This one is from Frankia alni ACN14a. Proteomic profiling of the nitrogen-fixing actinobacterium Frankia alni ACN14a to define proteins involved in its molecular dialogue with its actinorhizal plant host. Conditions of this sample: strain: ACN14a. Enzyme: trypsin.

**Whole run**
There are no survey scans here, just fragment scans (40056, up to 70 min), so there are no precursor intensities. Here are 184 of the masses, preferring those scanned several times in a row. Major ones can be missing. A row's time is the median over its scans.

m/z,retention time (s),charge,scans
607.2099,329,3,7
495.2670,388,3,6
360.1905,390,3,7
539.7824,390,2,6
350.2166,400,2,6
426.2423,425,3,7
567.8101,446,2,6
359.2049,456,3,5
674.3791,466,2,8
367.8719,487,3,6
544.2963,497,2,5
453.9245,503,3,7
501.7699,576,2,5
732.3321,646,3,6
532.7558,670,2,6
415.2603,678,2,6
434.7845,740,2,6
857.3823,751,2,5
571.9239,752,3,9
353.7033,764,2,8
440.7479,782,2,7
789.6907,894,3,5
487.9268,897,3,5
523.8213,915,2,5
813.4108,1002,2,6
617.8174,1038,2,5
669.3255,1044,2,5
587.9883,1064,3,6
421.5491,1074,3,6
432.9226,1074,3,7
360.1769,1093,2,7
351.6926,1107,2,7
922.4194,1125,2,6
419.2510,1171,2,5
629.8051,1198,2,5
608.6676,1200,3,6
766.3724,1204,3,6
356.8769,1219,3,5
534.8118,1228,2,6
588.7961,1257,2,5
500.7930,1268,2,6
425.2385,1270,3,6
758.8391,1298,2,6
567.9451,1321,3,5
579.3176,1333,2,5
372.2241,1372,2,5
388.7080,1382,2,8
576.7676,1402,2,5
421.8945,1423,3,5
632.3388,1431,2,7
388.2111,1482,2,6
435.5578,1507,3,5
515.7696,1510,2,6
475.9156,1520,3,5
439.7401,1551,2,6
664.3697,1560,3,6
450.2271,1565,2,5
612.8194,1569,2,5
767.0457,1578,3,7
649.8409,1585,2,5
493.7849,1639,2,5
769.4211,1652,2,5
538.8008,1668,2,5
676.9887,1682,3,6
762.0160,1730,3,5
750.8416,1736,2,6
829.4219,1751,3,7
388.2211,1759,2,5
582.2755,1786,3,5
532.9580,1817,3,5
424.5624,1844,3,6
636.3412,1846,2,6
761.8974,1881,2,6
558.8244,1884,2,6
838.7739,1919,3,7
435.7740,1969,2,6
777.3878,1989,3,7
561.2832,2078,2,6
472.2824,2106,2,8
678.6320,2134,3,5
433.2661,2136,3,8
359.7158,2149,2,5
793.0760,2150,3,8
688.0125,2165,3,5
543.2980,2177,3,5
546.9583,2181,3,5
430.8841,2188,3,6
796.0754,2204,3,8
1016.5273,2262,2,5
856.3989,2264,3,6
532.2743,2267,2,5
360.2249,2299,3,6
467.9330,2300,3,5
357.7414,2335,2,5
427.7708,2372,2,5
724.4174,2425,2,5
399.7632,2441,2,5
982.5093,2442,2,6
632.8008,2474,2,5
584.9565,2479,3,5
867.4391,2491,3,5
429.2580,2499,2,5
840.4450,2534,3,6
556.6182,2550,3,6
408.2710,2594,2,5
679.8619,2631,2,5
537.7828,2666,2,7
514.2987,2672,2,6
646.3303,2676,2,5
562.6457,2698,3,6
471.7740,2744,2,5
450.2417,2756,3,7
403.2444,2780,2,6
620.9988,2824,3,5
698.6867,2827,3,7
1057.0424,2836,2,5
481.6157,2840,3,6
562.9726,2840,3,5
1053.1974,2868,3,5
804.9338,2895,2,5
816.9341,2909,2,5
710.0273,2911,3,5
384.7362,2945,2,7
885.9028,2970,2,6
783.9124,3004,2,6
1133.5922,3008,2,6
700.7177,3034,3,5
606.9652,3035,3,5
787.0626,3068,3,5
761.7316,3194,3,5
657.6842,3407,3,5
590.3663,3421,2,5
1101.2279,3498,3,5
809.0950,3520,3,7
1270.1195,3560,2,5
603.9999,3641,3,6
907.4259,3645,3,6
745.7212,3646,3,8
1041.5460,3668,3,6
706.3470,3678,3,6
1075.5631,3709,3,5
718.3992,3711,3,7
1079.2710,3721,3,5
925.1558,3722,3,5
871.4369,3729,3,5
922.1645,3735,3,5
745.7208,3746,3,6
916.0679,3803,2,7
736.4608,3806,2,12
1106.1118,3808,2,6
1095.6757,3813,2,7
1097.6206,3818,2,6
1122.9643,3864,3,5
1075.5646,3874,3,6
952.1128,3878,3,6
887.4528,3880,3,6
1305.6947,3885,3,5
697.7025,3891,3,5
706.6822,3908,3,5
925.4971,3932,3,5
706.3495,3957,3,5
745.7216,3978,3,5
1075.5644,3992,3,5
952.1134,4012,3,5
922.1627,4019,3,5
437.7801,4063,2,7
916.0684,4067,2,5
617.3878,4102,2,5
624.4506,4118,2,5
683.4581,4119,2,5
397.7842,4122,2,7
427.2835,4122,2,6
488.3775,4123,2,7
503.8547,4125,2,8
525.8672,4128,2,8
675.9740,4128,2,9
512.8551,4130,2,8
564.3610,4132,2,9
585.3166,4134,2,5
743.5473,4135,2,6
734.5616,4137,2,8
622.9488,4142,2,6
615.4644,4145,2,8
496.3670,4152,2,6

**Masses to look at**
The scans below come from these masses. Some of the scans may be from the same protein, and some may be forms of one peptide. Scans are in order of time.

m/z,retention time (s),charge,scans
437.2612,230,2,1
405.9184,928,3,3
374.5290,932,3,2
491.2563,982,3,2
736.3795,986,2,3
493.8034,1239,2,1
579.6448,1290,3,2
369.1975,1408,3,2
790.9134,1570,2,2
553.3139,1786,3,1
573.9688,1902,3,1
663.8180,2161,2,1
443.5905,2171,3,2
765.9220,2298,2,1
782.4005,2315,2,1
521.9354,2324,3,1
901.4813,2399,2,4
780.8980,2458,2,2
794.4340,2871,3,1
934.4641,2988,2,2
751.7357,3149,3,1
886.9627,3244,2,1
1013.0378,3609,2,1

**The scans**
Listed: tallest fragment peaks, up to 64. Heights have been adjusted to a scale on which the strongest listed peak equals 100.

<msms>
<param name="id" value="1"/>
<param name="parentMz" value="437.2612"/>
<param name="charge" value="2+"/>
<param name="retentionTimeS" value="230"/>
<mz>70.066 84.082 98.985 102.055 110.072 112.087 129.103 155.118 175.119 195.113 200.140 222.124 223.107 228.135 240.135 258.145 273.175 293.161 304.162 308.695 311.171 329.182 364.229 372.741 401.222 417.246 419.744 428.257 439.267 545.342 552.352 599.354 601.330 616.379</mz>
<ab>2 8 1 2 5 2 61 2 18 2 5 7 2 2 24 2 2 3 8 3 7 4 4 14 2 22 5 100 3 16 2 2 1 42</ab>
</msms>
Putative peptide: EKAKLER - secure
What each peak is:
imm K-NH3 84.082
a1 102.055
imm R-NH3 112.087
y1 175.119
internal KA 200.140
b2-H2O 240.135
b2 258.145
y4++ 273.175
y2 304.162
y5++ 308.695
b3-H2O 311.171
b3 329.182
y6-NH3++ 364.229
y6++ 372.741
y3 417.246
prec-H2O++ 428.257
b4-H2O 439.267
y4 545.342
b5-H2O 552.352
y5-NH3 599.354
y5 616.379

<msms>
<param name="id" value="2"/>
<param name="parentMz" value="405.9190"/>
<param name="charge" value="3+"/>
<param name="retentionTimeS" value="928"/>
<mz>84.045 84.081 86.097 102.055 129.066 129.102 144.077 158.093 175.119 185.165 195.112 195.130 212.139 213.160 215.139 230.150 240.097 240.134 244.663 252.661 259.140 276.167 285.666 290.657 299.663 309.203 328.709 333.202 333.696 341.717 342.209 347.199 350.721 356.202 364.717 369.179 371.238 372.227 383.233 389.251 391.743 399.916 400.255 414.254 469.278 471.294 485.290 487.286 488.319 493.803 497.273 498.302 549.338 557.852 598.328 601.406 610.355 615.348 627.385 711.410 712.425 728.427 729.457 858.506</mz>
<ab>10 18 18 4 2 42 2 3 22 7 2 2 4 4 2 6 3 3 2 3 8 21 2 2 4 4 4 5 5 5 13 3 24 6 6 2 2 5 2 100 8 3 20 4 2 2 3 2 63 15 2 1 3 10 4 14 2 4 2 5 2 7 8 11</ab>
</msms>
Putative peptide: TKKEQLVLTR - secure
What each peak is:
imm E-H2O 84.045
imm K-NH3 84.081
imm L/I 86.097
imm E 102.055
y1-NH3 158.093
y1 175.119
internal LV-CO 185.165
y3++ 195.130
b2-H2O 212.139
internal LV 213.160
internal LT 215.139
b2 230.150
y4++ 244.663
y2-NH3 259.140
y2 276.167
b5-NH3++ 299.663
b6-NH3++ 356.202
b6++ 364.717
y3-H2O 371.238
y3-NH3 372.227
y3 389.251
prec-H2O+++ 399.916
b7++ 414.254
b4-H2O 469.278
y4-NH3 471.294
y8-NH3++ 485.290
b4 487.286
y4 488.319
y8++ 493.803
y9-NH3++ 549.338
y9++ 557.852
y5 601.406
b5 615.348
b6-NH3 711.410
b6 728.427
y6 729.457
y7 858.506

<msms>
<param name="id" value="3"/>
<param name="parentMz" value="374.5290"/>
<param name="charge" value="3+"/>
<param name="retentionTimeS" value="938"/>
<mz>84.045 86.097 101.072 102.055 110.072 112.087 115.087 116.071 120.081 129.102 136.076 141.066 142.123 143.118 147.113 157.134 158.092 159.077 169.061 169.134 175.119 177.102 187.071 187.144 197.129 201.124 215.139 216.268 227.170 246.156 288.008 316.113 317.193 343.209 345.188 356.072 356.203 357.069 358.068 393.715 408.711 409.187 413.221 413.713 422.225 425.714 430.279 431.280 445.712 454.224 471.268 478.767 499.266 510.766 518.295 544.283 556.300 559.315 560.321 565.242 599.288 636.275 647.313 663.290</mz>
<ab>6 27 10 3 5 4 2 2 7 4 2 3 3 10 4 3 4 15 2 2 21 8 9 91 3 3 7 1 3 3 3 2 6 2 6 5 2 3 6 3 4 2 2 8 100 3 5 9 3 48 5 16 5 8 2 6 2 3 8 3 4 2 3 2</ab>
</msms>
Putative peptide: TLGGIRDM(ox)SR - secure
What each peak is:
imm L/I 86.097
imm R-NH3 112.087
y1-NH3 158.092
y1 175.119
a2 187.144
b2-H2O 197.129
b2 215.139
y3-CH4SO 345.188
y7-CH4SO++ 393.715
y3 409.187
y8-CH4SO++ 422.225
y7++ 425.714
y8-NH3++ 445.712
y8++ 454.224
y9-CH4SO++ 478.767
y9++ 510.766
y5-NH3 663.290

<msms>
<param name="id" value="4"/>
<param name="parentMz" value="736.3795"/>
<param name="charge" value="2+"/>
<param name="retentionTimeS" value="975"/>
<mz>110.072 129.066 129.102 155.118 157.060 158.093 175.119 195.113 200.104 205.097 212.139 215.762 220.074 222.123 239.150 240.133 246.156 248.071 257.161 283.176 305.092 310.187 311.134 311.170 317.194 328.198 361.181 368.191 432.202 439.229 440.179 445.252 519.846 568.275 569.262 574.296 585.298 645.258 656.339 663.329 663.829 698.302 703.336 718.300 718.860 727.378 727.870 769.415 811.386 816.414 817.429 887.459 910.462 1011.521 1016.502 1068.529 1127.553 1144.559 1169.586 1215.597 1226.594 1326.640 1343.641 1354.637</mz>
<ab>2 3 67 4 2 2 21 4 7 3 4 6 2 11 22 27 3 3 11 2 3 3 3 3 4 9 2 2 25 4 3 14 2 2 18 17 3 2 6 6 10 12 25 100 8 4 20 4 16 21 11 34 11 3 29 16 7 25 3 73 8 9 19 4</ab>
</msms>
Putative peptide: KQAQEAIEEQAAR - secure
What each peak is:
y1-NH3 158.093
y1 175.119
internal QA 200.104
b2-H2O 239.150
b2-NH3 240.133
y2 246.156
b2 257.161
b3-H2O 310.187
b3-NH3 311.170
y3 317.194
b3 328.198
b4-NH3 439.229
y4 445.252
b5-NH3 568.275
y5 574.296
b5 585.298
b6 656.339
y12-H2O++ 663.329
y12-H2O++ iso1 663.829
y6 703.336
prec-H2O++ 727.378
prec-NH3++ 727.870
b7 769.415
y7 816.414
y8 887.459
y9 1016.502
y10 1144.559
y11 1215.597
b11 1226.594
y12-NH3 1326.640

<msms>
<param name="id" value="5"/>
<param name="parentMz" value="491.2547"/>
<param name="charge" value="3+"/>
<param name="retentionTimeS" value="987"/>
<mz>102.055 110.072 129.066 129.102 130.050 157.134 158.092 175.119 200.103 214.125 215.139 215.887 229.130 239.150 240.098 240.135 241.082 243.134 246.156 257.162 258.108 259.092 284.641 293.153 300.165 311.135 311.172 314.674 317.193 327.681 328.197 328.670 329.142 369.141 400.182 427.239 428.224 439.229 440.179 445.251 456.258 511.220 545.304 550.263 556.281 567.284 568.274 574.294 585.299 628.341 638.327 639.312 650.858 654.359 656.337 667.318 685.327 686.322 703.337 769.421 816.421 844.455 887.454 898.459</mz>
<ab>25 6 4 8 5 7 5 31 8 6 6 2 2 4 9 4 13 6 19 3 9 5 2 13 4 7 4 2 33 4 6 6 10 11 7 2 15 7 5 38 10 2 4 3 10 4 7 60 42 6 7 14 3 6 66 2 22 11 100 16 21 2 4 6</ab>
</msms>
Same neutral mass as scan 4, at another charge and at about the same time. The peaks in common include scan 4's y1, y2, y3, y4, y5, y6, y7 and y8.
Putative peptide: KQAQEAIEEQAAR - secure
What each peak is:
imm E 102.055
y1-NH3 158.092
y1 175.119
internal QA 200.103
internal IE-CO 215.139
y2-NH3 229.130
b2-H2O 239.150
internal QE-H2O 240.098
b2-NH3 240.135
internal EE-H2O 241.082
internal IE 243.134
y2 246.156
b2 257.162
internal QE 258.108
internal EE 259.092
b5-NH3++ 284.641
b5++ 293.153
y3-NH3 300.165
internal AQE-H2O 311.135
b3-NH3 311.172
y3 317.193
b3 328.197
b6++ 328.670
internal AQE 329.142
internal AQEA 400.182
y4-H2O 427.239
y4-NH3 428.224
b4-NH3 439.229
y4 445.251
b4 456.258
y5-H2O 556.281
b5-H2O 567.284
b5-NH3 568.274
y5 574.294
b5 585.299
a6 628.341
b6-H2O 638.327
b6-NH3 639.312
b6 656.337
y6-H2O 685.327
y6 703.337
b7 769.421
y7 816.421
y8 887.454
b8 898.459

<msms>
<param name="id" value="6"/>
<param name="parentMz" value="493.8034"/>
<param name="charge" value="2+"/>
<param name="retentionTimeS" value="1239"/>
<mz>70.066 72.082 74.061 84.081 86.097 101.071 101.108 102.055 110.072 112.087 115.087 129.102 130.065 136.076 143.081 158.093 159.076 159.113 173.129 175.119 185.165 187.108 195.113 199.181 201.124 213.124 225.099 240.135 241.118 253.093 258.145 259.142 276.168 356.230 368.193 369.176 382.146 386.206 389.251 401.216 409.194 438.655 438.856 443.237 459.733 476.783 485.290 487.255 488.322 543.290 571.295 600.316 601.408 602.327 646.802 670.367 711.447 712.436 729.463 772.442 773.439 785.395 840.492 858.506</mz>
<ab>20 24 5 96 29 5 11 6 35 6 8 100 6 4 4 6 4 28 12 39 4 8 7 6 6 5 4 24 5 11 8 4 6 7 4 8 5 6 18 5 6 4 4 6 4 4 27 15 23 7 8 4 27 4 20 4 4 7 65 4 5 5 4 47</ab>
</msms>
Against scan 2, this peptide measures about 229.14 Da lighter. The peaks in common include scan 2's y1, y2, y3, y4, y5, y6 and y7. Shifted by that mass: scan 2's b4 to 258.145 (b2 here), b5 to 386.206 (b3 here).
Putative peptide: KEQLVLTR - secure
What each peak is:
imm V 72.082
imm T 74.061
imm K-NH3 84.081
imm L/I 86.097
imm Q 101.071
a1 101.108
imm E 102.055
imm R-NH3 112.087
y1-NH3 158.093
y1 175.119
b2-H2O 240.135
b2-NH3 241.118
b2 258.145
y2-NH3 259.142
y2 276.168
b6++ 356.230
b3-H2O 368.193
b3-NH3 369.176
b3 386.206
y3 389.251
prec-NH3++ 485.290
y4 488.322
y5 601.408
b6 711.447
y6-NH3 712.436
y6 729.463
y7-H2O 840.492
y7 858.506

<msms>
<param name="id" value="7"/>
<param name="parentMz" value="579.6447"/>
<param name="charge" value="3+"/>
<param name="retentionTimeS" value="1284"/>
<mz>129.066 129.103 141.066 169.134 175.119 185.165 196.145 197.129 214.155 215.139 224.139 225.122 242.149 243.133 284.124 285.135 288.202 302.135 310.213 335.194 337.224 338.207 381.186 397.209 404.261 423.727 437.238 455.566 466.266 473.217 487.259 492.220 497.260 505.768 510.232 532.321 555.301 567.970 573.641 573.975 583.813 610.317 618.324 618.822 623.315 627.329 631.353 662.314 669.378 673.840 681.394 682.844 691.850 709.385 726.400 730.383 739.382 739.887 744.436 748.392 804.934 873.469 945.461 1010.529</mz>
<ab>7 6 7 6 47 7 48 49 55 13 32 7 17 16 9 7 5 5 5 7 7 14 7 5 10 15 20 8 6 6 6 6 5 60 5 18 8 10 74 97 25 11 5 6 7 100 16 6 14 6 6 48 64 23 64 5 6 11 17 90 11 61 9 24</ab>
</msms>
Putative peptide: QLLESGVHFGHQTKR - secure
What each peak is:
y1 175.119
a2 214.155
internal LE-CO 215.139
b2-H2O 224.139
b2-NH3 225.122
b2 242.149
internal LE 243.133
internal HF 285.135
y5++ 335.194
b3-H2O 337.224
b3-NH3 338.207
internal SGVH 381.186
y3 404.261
b8-H2O++ 423.727
y7++ 437.238
b4-H2O 466.266
b9-H2O++ 497.260
y8++ 505.768
y4 532.321
y9++ 555.301
prec-H2O+++ 573.641
prec-NH3+++ 573.975
y10++ 583.813
b6-H2O 610.317
y11-H2O++ 618.324
y11-H2O++ iso1 618.822
y11++ 627.329
y5 669.378
y12-H2O++ 682.844
y12++ 691.850
b7-H2O 709.385
y6 726.400
y13-H2O++ 739.382
y13++ 748.392
y14++ 804.934
y7 873.469
y8 1010.529

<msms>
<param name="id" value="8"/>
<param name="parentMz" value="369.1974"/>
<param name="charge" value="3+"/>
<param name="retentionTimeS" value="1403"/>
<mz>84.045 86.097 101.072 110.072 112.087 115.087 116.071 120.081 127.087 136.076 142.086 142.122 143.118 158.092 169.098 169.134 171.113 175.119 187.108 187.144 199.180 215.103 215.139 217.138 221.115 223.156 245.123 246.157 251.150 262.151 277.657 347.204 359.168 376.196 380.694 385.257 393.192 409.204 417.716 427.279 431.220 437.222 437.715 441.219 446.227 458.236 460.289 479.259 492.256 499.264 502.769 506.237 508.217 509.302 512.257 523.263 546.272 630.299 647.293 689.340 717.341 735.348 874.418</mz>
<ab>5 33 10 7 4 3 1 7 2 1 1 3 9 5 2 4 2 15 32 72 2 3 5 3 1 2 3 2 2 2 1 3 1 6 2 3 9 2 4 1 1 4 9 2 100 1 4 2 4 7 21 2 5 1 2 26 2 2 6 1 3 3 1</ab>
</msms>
Relative to scan 3, this peptide measures about 15.99 Da lighter. The peaks in common include that scan's b2 and y1. Moved by the same mass, divided by the ion's charge: that scan's y3 to 393.192, y7++ to 417.716, y8++ to 446.227, y9++ to 502.769.
Putative peptide: TLGGIRDMSR - secure
What each peak is:
imm L/I 86.097
imm R-NH3 112.087
internal LG-CO 143.118
y1-NH3 158.092
internal LG 171.113
y1 175.119
a2 187.144
b2 215.139
y2-NH3 245.123
y2 262.151
y6-NH3++ 380.694
y3 393.192
y7-NH3++ 409.204
y7++ 417.716
y8-H2O++ 437.222
y8-NH3++ 437.715
y8++ 446.227
y9++ 502.769
y4 508.217
y5-NH3 647.293
y8-NH3 874.418

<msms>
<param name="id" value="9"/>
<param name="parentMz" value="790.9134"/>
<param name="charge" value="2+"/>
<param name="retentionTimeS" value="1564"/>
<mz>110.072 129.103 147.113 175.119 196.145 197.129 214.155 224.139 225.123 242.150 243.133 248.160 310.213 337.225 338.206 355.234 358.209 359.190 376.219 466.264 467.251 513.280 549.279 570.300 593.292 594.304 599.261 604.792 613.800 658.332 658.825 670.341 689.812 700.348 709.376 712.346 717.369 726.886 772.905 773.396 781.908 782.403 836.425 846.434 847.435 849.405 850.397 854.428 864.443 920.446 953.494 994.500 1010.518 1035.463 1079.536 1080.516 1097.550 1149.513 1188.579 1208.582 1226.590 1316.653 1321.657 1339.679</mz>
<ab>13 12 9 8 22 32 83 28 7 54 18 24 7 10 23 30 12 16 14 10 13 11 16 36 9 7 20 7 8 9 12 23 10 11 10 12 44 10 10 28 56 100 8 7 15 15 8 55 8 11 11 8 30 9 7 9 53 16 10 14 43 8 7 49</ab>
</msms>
Relative to scan 7, the neutral mass is about 156.10 Da lighter. Shared peaks include that scan's b2. Shifted by that mass: that scan's y3 to 248.160 (y2 here), y4 to 376.219 (y3 here), y5 to 513.280 (y4 here), y6 to 570.300 (y5 here), y7 to 717.369 (y6 here).
Putative peptide: QLLESGVHFGHQTK - secure
What each peak is:
imm H 110.072
y1-H2O 129.103
y1 147.113
a2 214.155
b2-H2O 224.139
b2-NH3 225.123
b2 242.150
internal LE 243.133
y2 248.160
b3-H2O 337.225
b3-NH3 338.206
b3 355.234
y3-H2O 358.209
y3-NH3 359.190
y3 376.219
b4-H2O 466.264
b4-NH3 467.251
y4 513.280
y10++ 549.279
y5 570.300
b11-H2O++ 594.304
y11-H2O++ 604.792
y11++ 613.800
b12-H2O++ 658.332
b12-NH3++ 658.825
y12++ 670.341
y6-NH3 700.348
y6 717.369
y13++ 726.886
prec-H2O++ 781.908
prec-NH3++ 782.403
y7-H2O 836.425
b8-NH3 847.435
y7 854.428
y8 953.494
b9-NH3 994.500
y9 1010.518
y10-H2O 1079.536
y10-NH3 1080.516
y10 1097.550
b11-NH3 1188.579
y11-H2O 1208.582
y11 1226.590
y12-H2O 1321.657
y12 1339.679
Likely interfering peptide: GFTQNDAHIYC(cam)TR/2 at m/z 791.86, with y1 175.119, y4 599.261, y5 712.346, y6 849.405, y7 920.446, y8 1035.463, y9 1149.513

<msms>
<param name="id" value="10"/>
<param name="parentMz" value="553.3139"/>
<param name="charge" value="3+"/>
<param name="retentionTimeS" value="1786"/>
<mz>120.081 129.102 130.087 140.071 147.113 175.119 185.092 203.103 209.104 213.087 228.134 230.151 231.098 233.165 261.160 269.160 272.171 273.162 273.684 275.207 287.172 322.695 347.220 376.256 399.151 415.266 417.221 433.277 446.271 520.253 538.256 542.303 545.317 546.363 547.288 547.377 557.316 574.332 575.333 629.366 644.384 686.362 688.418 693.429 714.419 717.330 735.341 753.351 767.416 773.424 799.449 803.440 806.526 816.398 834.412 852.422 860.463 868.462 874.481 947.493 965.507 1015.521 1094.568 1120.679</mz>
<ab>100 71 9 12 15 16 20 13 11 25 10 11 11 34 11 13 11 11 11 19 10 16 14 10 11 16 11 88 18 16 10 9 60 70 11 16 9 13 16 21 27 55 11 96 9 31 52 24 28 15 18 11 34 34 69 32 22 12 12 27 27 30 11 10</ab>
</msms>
Putative peptide: ETVAHGGTVLFIGTKK - secure
What each peak is:
imm F 120.081
y1-H2O 129.102
y1-NH3 130.087
y1 147.113
a2 203.103
internal AH 209.104
b2-H2O 213.087
internal TK 230.151
b2 231.098
internal LF-CO 233.165
internal LF 261.160
internal GTK-H2O 269.160
y5++ 273.684
y2 275.207
internal GTK 287.172
y6++ 347.220
y3 376.256
y4-H2O 415.266
y4 433.277
b5-H2O 520.253
b5 538.256
y5 546.363
y12++ 629.366
y6 693.429
y14++ 714.419
b8-H2O 735.341
b8 753.351
y7 806.526
b9-H2O 834.412
b9 852.422
b10-H2O 947.493
b10 965.507
b11-H2O 1094.568
y11 1120.679

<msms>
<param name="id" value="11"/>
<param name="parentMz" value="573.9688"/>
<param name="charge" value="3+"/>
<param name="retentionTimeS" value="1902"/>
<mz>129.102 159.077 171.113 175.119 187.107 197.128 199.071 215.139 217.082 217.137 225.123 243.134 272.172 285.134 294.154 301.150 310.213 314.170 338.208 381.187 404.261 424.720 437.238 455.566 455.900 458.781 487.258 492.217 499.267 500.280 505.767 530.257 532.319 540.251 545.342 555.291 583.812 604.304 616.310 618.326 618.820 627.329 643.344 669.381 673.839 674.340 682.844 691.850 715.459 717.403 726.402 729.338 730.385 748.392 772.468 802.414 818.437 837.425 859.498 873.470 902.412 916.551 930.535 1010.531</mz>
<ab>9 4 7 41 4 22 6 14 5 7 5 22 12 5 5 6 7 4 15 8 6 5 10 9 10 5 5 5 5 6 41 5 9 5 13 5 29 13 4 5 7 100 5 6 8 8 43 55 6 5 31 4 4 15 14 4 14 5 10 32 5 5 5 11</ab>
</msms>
Against scan 7, the neutral mass is about 17.03 Da lighter. The peaks in common include that scan's y7, y7++, y8, y8++, y10++, y11++, y12++ and y13++. Moved by the same mass: scan 7's b2 to 225.123.
Putative peptide: (pyro)-QLLESGVHFGHQTKR - secure
What each peak is:
y1 175.119
a2 197.128
internal ES-H2O 199.071
internal LE-CO 215.139
internal ES 217.082
b2 225.123
internal LE 243.134
internal HF 285.134
internal GVH 294.154
a3 310.213
b3 338.208
internal SGVH 381.187
y3 404.261
y7++ 437.238
y13+++ 499.267
y8++ 505.767
y4 532.319
y10++ 583.812
y11-H2O++ 618.326
y11-NH3++ 618.820
y11++ 627.329
y5 669.381
y12-H2O++ 682.844
y12++ 691.850
y6 726.402
y13++ 748.392
y7 873.470
y8 1010.531

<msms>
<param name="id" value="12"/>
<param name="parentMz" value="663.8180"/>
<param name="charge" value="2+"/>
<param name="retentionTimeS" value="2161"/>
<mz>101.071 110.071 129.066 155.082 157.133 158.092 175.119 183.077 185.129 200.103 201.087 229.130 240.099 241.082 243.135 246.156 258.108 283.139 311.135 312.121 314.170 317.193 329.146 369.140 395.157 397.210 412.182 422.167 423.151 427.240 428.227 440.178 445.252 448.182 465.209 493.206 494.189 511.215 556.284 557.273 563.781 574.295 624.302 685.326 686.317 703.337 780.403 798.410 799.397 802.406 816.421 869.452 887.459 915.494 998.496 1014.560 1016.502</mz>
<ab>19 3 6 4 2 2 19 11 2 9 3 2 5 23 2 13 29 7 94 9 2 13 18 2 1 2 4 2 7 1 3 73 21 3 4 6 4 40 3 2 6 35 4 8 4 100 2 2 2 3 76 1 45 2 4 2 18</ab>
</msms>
Compared with scan 5, the neutral mass is about 145.12 Da lighter. The peaks in common include scan 5's y1, y2, y3, y4, y5, y6, y7 and y8. Shifted by that mass: scan 5's b3 to 183.077 (b2 here), b4 to 311.135 (b3 here), b5 to 440.178 (b4 here), b6 to 511.215 (b5 here), b7 to 624.302 (b6 here).
Putative peptide: (pyro)-QAQEAIEEQAAR - secure
What each peak is:
imm Q 101.071
a2 155.082
internal AI-CO 157.133
y1-NH3 158.092
y1 175.119
b2 183.077
internal AI 185.129
internal AQ 200.103
internal EA 201.087
y2-NH3 229.130
internal QE-H2O 240.099
internal IE 243.135
y2 246.156
internal QE 258.108
a3 283.139
b3 311.135
internal EAI 314.170
y3 317.193
internal AQE 329.146
a4 412.182
b4-H2O 422.167
b4-NH3 423.151
y4-H2O 427.240
y4-NH3 428.227
b4 440.178
y4 445.252
b5-H2O 493.206
b5-NH3 494.189
b5 511.215
y5-H2O 556.284
y5-NH3 557.273
y10-H2O++ 563.781
y5 574.295
b6 624.302
y6-H2O 685.326
y6-NH3 686.317
y6 703.337
y7-H2O 798.410
y7-NH3 799.397
y7 816.421
y8-H2O 869.452
y8 887.459
y9-H2O 998.496
y9 1016.502

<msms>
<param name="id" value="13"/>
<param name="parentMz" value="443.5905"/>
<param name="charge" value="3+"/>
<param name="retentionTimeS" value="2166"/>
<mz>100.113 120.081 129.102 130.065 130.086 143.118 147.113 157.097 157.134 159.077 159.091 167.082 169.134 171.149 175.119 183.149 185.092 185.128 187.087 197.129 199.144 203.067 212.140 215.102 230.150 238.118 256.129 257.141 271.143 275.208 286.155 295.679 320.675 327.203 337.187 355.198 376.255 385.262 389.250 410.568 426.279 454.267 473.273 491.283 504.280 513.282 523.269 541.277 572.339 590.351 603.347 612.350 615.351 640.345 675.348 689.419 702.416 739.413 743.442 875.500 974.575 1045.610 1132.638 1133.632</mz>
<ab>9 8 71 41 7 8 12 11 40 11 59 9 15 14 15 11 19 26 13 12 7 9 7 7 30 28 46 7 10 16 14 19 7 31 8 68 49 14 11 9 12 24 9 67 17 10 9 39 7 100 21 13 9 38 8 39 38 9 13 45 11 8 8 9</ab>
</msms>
Putative peptide: VPSAVWVVDTKK - secure
What each peak is:
y1-H2O 129.102
y1-NH3 130.086
y1 147.113
internal PS-CO 157.097
internal SA 159.077
imm W 159.091
internal PS-H2O 167.082
a2 169.134
internal VV-CO 171.149
internal PS 185.092
b2 197.129
internal VV 199.144
internal TK-H2O 212.140
internal VD 215.102
internal TK 230.150
internal PSA-H2O 238.118
internal PSA 256.129
y2 275.208
internal VW 286.155
y5++ 295.679
a4 327.203
b4-H2O 337.187
b4 355.198
y3 376.255
y11+++ 410.568
b5 454.267
y4-H2O 473.273
y4 491.283
internal PSAVW 541.277
y5-H2O 572.339
y5 590.351
a6 612.350
y11++ 615.351
b6 640.345
y6 689.419
b7 739.413
y7 875.500
y8 974.575
y9 1045.610
y10 1132.638
y10 iso1 1133.632

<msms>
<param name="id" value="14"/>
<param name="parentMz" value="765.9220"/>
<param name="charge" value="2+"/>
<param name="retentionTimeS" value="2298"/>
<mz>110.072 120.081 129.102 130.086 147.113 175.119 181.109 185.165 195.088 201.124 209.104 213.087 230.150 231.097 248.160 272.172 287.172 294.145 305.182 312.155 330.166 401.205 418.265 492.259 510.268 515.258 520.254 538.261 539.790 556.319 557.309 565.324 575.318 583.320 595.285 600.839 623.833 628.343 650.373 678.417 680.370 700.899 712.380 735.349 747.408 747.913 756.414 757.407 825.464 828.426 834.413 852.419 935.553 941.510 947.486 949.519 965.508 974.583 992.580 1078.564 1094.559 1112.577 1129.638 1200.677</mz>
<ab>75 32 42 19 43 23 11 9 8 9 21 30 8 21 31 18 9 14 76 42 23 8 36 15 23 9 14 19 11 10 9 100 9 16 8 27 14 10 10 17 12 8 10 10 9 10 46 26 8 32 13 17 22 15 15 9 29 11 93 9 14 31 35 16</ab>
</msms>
Putative peptide: ETVAHGGTVLFIGTK picked at isotope +1 - secure
What each peak is:
imm H 110.072
imm F 120.081
y1-H2O 129.102
y1-NH3 130.086
y1 147.113
internal AH-CO 181.109
internal HG 195.088
internal TV 201.124
internal AH 209.104
b2-H2O 213.087
y2-H2O 230.150
b2 231.097
y2 248.160
y3-H2O 287.172
y3 305.182
b3-H2O 312.155
b3 330.166
b4 401.205
y4 418.265
a5 510.268
b5-H2O 520.254
b5 538.261
y11-H2O++ 556.319
b6 595.285
y12++ 600.839
y13++ 650.373
y6 678.417
y14++ 700.899
b8-H2O 735.349
prec-H2O++ 756.414
b9-H2O 834.413
b9 852.419
y9 935.553
b10-H2O 947.486
b10 965.508
y10 992.580
b11-H2O 1094.559
b11 1112.577
y11 1129.638
y12 1200.677

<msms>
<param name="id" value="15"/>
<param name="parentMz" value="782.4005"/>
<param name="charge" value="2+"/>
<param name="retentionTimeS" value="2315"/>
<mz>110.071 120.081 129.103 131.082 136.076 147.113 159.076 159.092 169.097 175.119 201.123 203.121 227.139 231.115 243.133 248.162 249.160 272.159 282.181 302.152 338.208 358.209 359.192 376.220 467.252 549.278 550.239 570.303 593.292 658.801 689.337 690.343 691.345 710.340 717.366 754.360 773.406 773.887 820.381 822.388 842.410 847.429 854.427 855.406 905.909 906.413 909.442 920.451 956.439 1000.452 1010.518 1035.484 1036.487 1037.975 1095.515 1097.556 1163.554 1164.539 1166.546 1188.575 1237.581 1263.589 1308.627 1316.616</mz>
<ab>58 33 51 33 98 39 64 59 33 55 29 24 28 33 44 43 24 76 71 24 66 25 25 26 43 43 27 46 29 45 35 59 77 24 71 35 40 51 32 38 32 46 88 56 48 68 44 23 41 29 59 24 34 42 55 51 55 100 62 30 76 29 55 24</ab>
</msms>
Compared with scan 9, this peptide measures about 17.03 Da lighter. Recurring here: that scan's y2, y3, y5, y6, y7, y9, y10 and y10++. Moved by the same mass: scan 9's b3 to 338.208.
Putative peptide: (pyro)-QLLESGVHFGHQTK - secure
What each peak is:
imm H 110.071
imm F 120.081
y1-H2O 129.103
y1 147.113
y2 248.162
b3 338.208
y3-H2O 358.209
y3-NH3 359.192
y3 376.220
b4 467.252
y10++ 549.278
y5 570.303
b6-H2O 593.292
y6 717.366
prec-H2O++ 773.406
prec-NH3++ 773.887
b8 847.429
y7 854.427
y9 1010.518
y10 1097.556
b11 1188.575
b12 1316.616
Likely interfering peptide: SAIYTTSDAQAAAADASRDGFEK/3 at m/z 782.70, with b2 159.076, b3 272.159, y8 909.442, y11 1166.546, y12 1237.581, y13 1308.627

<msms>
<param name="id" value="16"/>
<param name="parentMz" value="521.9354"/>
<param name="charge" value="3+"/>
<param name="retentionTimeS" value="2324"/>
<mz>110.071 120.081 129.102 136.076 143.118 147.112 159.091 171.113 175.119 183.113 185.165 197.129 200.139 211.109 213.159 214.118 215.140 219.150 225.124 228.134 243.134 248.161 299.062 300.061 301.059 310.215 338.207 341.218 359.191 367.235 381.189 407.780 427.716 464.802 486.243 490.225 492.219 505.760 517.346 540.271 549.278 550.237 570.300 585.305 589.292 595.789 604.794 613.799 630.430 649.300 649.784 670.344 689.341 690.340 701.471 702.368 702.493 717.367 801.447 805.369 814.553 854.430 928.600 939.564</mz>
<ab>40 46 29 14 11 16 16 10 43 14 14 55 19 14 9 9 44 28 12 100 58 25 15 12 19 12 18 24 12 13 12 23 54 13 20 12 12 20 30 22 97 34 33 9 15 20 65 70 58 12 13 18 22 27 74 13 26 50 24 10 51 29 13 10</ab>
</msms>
The same neutral mass as scan 15, at another charge and at about the same time. Shared peaks include scan 15's b3, y1, y2, y5, y6, y7 and y10++.
Putative peptide: (pyro)-QLLESGVHFGHQTK - secure
What each peak is:
imm H 110.071
imm F 120.081
y1-H2O 129.102
y1 147.112
a2 197.129
b2 225.124
y2 248.161
a3 310.215
b3 338.207
y6++ 359.191
internal SGVH 381.189
y7++ 427.716
y9++ 505.760
y10-H2O++ 540.271
y10++ 549.278
y5 570.300
y11-H2O++ 604.794
y11++ 613.799
y12++ 670.344
y6 717.367
y7 854.430

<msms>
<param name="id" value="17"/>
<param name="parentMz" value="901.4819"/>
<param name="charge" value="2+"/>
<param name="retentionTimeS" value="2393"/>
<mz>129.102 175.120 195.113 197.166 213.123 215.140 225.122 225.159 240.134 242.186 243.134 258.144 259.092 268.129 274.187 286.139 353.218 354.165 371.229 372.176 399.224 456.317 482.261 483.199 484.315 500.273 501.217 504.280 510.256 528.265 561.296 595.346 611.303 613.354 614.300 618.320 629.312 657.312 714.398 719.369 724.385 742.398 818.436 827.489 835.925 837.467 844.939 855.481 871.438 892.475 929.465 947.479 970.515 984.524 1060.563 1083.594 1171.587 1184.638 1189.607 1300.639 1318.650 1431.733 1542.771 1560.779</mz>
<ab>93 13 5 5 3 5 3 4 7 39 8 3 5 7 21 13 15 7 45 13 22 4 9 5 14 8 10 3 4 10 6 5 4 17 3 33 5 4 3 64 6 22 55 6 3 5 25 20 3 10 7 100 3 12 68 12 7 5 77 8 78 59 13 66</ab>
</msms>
Putative peptide: LKELEEIEVTGGTEVR - secure
What each peak is:
y1 175.120
internal EL-CO 215.140
internal EL-H2O 225.122
b2-NH3 225.159
internal KE-H2O 240.134
b2 242.186
internal EL 243.134
internal KE 258.144
internal EE 259.092
y2 274.187
b3-H2O 353.218
internal ELE-H2O 354.165
b3 371.229
internal ELE 372.176
a4 456.317
b4 484.315
internal KELE 500.273
internal ELEE 501.217
y4 504.280
y5 561.296
b5-H2O 595.346
b5 613.354
y6 618.320
y7 719.369
b6-H2O 724.385
b6 742.398
y8 818.436
a7 827.489
b7-H2O 837.467
y15++ 844.939
b7 855.481
prec-H2O++ 892.475
y9-H2O 929.465
y9 947.479
b8 984.524
y10 1060.563
b9 1083.594
y11-H2O 1171.587
b10 1184.638
y11 1189.607
y12-H2O 1300.639
y12 1318.650
y13 1431.733
y14-H2O 1542.771
y14 1560.779

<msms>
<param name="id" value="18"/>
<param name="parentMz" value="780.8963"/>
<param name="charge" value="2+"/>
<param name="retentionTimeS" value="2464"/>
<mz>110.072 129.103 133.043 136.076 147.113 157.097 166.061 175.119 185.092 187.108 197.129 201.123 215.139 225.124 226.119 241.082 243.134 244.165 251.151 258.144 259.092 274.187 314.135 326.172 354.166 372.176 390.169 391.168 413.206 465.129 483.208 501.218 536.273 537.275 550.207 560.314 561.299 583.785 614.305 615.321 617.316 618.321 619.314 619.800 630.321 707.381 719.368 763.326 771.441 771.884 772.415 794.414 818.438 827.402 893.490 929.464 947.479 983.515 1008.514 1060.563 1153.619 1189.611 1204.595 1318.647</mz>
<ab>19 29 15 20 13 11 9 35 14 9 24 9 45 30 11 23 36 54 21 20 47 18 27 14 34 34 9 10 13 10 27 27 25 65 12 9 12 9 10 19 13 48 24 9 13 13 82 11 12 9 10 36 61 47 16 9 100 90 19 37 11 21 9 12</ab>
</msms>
Against scan 17, this peptide measures about 241.17 Da lighter. Shared peaks include that scan's y5, y6, y7, y8, y9, y10, y11 and y12. Moved by the same mass: scan 17's b5 to 372.176 (b3 here), b6 to 501.218 (b4 here), b7 to 614.305 (b5 here).
Putative peptide: ELEEIEVTGGTEVR - probable
What each peak is:
y1 175.119
internal VT 201.123
a2 215.139
b2-H2O 225.124
internal EE-H2O 241.082
b2 243.134
internal EE 259.092
y2 274.187
b3-H2O 354.166
b3 372.176
b4-H2O 483.208
b4 501.218
y5 561.299
b5 614.305
y6 618.321
y7 719.368
prec-H2O++ 771.884
y8 818.438
y9-H2O 929.464
y9 947.479
y10 1060.563
y11 1189.611
y12 1318.647
Likely interfering peptide: SVAVYTIPDGSPAAGR/2 at m/z 780.90, with b2 187.108, b3 258.144, y7 615.321, y9 827.402, y12 1204.595

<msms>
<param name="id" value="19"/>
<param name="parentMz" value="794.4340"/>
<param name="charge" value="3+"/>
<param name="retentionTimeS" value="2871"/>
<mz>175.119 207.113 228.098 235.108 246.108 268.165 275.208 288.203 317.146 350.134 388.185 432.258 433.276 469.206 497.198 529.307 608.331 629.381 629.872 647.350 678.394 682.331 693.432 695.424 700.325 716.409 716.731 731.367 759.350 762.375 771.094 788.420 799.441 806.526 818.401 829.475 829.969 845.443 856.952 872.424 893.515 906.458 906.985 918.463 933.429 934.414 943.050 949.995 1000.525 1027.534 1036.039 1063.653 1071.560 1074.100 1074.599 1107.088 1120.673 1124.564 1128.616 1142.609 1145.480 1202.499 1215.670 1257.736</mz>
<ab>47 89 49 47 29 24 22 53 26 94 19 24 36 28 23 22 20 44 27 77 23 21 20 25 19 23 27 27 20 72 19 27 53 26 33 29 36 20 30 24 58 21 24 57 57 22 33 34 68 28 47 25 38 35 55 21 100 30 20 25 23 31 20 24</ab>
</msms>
Against scan 10, this peptide measures about 723.36 Da heavier. Recurring here: scan 10's y2, y4, y6 and y11.
Putative peptide: AYDFVKETVAHGGTVLFIGTKK - secure
What each peak is:
a2 207.113
b2 235.108
y2 275.208
b3 350.134
y4 433.276
a4 469.206
b4 497.198
y6 693.432
prec-H2O+++ 788.420
y16++ 829.475
y17++ 893.515
b17++ 918.463
y18++ 943.050
y10 1063.653
y20++ 1074.100
y20++ iso1 1074.599
y11 1120.673
b10 1124.564
y12 1257.736

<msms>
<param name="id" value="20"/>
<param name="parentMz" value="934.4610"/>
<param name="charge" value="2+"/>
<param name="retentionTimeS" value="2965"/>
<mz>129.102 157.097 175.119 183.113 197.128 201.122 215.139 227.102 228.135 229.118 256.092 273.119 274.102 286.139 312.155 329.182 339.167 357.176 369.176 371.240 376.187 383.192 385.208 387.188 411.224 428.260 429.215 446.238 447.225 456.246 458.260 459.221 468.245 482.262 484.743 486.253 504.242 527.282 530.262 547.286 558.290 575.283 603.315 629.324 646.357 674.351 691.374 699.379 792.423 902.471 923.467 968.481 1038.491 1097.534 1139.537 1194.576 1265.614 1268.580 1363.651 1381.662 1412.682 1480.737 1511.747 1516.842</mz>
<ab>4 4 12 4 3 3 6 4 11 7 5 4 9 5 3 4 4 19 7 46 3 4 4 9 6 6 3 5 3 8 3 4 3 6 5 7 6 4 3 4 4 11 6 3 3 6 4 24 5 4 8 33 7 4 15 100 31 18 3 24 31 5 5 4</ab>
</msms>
Putative peptide: no confident match

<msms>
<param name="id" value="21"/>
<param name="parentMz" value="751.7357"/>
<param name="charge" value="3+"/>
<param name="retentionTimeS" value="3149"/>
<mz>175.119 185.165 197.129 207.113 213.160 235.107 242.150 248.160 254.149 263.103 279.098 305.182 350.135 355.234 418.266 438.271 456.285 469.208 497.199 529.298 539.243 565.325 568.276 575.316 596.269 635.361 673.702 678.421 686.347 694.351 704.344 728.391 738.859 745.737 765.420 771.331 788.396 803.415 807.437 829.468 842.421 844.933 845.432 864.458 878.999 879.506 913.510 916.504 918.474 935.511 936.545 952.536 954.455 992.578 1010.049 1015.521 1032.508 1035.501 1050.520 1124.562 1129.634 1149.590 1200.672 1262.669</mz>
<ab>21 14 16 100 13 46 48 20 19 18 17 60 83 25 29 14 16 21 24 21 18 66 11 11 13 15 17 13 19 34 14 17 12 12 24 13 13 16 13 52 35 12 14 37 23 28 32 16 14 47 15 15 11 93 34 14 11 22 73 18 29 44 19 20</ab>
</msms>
Relative to scan 19, this peptide measures about 128.09 Da lighter. Shared peaks include scan 19's b2, b3, b4, b10 and b17++. Moved by the same mass, divided by the ion's charge: scan 19's y4 to 305.182 (y3 here), y11 to 992.578 (y10 here), y12 to 1129.634 (y11 here), y16++ to 765.420 (y15++ here), y17++ to 829.468 (y16++ here).
Putative peptide: AYDFVKETVAHGGTVLFIGTK - secure
What each peak is:
internal VL-CO 185.165
a2 207.113
internal VL 213.160
b2 235.107
y2 248.160
internal DF 263.103
internal YD 279.098
y3 305.182
b3 350.135
y4 418.266
a4 469.208
b4 497.199
a5 568.276
b5 596.269
y18+++ 635.361
y19+++ 673.702
y6 678.421
b14++ 738.859
prec-H2O+++ 745.737
y15++ 765.420
b15++ 788.396
y16++ 829.468
b16++ 844.933
b16++ iso1 845.432
y17++ 878.999
y17++ iso1 879.506
b17++ 918.474
y18++ 952.536
b8 954.455
y10 992.578
y19++ 1010.049
b10 1124.562
y11 1129.634
y12 1200.672
Likely interfering peptide: AAVLVDAGIGYGELR/2 at m/z 752.42, with y1 175.119, b3 242.150, b4 355.234, y6 694.351, y7 807.437, y8 864.458, y10 1050.520, y11 1149.590, y12 1262.669

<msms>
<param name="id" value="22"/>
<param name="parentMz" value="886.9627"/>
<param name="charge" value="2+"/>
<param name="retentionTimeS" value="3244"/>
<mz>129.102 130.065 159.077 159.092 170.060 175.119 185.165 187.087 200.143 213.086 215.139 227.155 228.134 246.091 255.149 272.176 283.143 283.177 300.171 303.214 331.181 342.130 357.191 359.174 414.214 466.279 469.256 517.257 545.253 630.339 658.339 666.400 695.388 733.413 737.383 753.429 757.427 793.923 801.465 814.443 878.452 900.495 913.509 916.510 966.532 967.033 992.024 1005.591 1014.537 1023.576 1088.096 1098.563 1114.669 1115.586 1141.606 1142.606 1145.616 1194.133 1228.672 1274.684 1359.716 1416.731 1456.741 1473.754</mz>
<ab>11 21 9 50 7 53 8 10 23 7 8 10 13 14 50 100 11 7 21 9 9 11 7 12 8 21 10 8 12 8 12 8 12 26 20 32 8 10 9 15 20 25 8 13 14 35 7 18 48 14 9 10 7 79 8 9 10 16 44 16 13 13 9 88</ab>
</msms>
Putative peptide: WLGGMLTNFSTVYKR - secure
What each peak is:
imm W 159.092
y1 175.119
internal LT 215.139
internal LGG 228.134
internal GGM 246.091
a2 272.176
b2 300.171
y2 303.214
b3 357.191
internal LGGM 359.174
b4 414.214
y3 466.279
a5 517.257
b5 545.253
b6 658.339
y5 666.400
y13++ 737.383
y6 753.429
y14++ 793.923
prec-NH3++ 878.452
y7 900.495
y8 1014.537
y9-NH3 1098.563
y9 1115.586
y10 1228.672
y11 1359.716
y12 1416.731
y13 1473.754

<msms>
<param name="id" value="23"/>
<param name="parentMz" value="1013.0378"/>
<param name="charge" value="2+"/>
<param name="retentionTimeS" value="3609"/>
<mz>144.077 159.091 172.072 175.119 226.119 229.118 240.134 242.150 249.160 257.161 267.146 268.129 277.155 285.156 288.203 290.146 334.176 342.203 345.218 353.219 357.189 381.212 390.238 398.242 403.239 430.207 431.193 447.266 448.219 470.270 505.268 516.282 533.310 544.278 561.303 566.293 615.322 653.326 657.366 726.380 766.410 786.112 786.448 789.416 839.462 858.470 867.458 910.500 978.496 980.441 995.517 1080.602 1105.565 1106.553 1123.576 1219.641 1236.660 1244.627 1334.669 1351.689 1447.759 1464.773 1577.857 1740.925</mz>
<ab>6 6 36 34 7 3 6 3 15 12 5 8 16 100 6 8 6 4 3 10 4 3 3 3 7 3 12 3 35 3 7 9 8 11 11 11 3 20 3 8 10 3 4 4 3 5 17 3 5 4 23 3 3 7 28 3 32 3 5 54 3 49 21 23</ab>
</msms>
Putative peptide: NGIYIIDLQQTLSYIDR - secure
What each peak is:
a2 144.077
b2 172.072
y1 175.119
internal ID 229.118
internal LQ 242.150
internal IY-CO 249.160
a3 257.161
b3-H2O 267.146
b3-NH3 268.129
internal IY 277.155
b3 285.156
y2 290.146
internal GIY 334.176
internal IID 342.203
internal IYI 390.238
b4-H2O 430.207
b4-NH3 431.193
b4 448.219
internal YIID 505.268
a5 533.310
b5-NH3 544.278
b5 561.303
y4 566.293
y5 653.326
b6-NH3 657.366
y6 766.410
b7 789.416
y7 867.458
y8-NH3 978.496
y8 995.517
y9-H2O 1105.565
y9-NH3 1106.553
y9 1123.576
y10-NH3 1219.641
y10 1236.660
y11-NH3 1334.669
y11 1351.689
y12 1464.773
y13 1577.857
y14 1740.925

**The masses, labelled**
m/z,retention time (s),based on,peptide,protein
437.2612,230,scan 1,EKAKLER,rpsB
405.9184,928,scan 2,TKKEQLVLTR,rpsB
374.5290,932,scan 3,TLGGIRDM(ox)SR,rpsB
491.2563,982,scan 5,KQAQEAIEEQAAR,rpsB
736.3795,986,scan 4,KQAQEAIEEQAAR,rpsB
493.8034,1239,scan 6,KEQLVLTR,rpsB
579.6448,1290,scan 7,QLLESGVHFGHQTKR,rpsB
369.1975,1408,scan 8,TLGGIRDMSR,rpsB
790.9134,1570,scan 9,QLLESGVHFGHQTK,rpsB
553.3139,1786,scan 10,ETVAHGGTVLFIGTKK,rpsB
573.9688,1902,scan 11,(pyro)-QLLESGVHFGHQTKR,rpsB
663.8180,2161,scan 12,(pyro)-QAQEAIEEQAAR,rpsB
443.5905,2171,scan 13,VPSAVWVVDTKK,rpsB
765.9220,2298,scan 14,ETVAHGGTVLFIGTK picked at isotope +1,rpsB
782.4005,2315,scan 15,(pyro)-QLLESGVHFGHQTK,rpsB
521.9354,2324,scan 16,(pyro)-QLLESGVHFGHQTK,rpsB
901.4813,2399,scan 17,LKELEEIEVTGGTEVR,rpsB
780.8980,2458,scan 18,ELEEIEVTGGTEVR,rpsB
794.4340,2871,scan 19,AYDFVKETVAHGGTVLFIGTKK,rpsB
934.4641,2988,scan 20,unlabelled,-
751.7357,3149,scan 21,AYDFVKETVAHGGTVLFIGTK,rpsB
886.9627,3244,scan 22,WLGGMLTNFSTVYKR,rpsB
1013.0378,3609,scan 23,NGIYIIDLQQTLSYIDR,rpsB

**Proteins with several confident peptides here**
- Scans 1, 2, 3, 4, 5, 6, 7, 8, 9, 10, 11, 12, 13, 14, 15, 16, 17, 18, 19, 21, 22 and 23: 17 peptides of Small ribosomal subunit protein uS2 (rpsB, Q0RDQ4). These scans cover residues 8-22, 36-86, 96-110 and 114-168 of its 291 residues.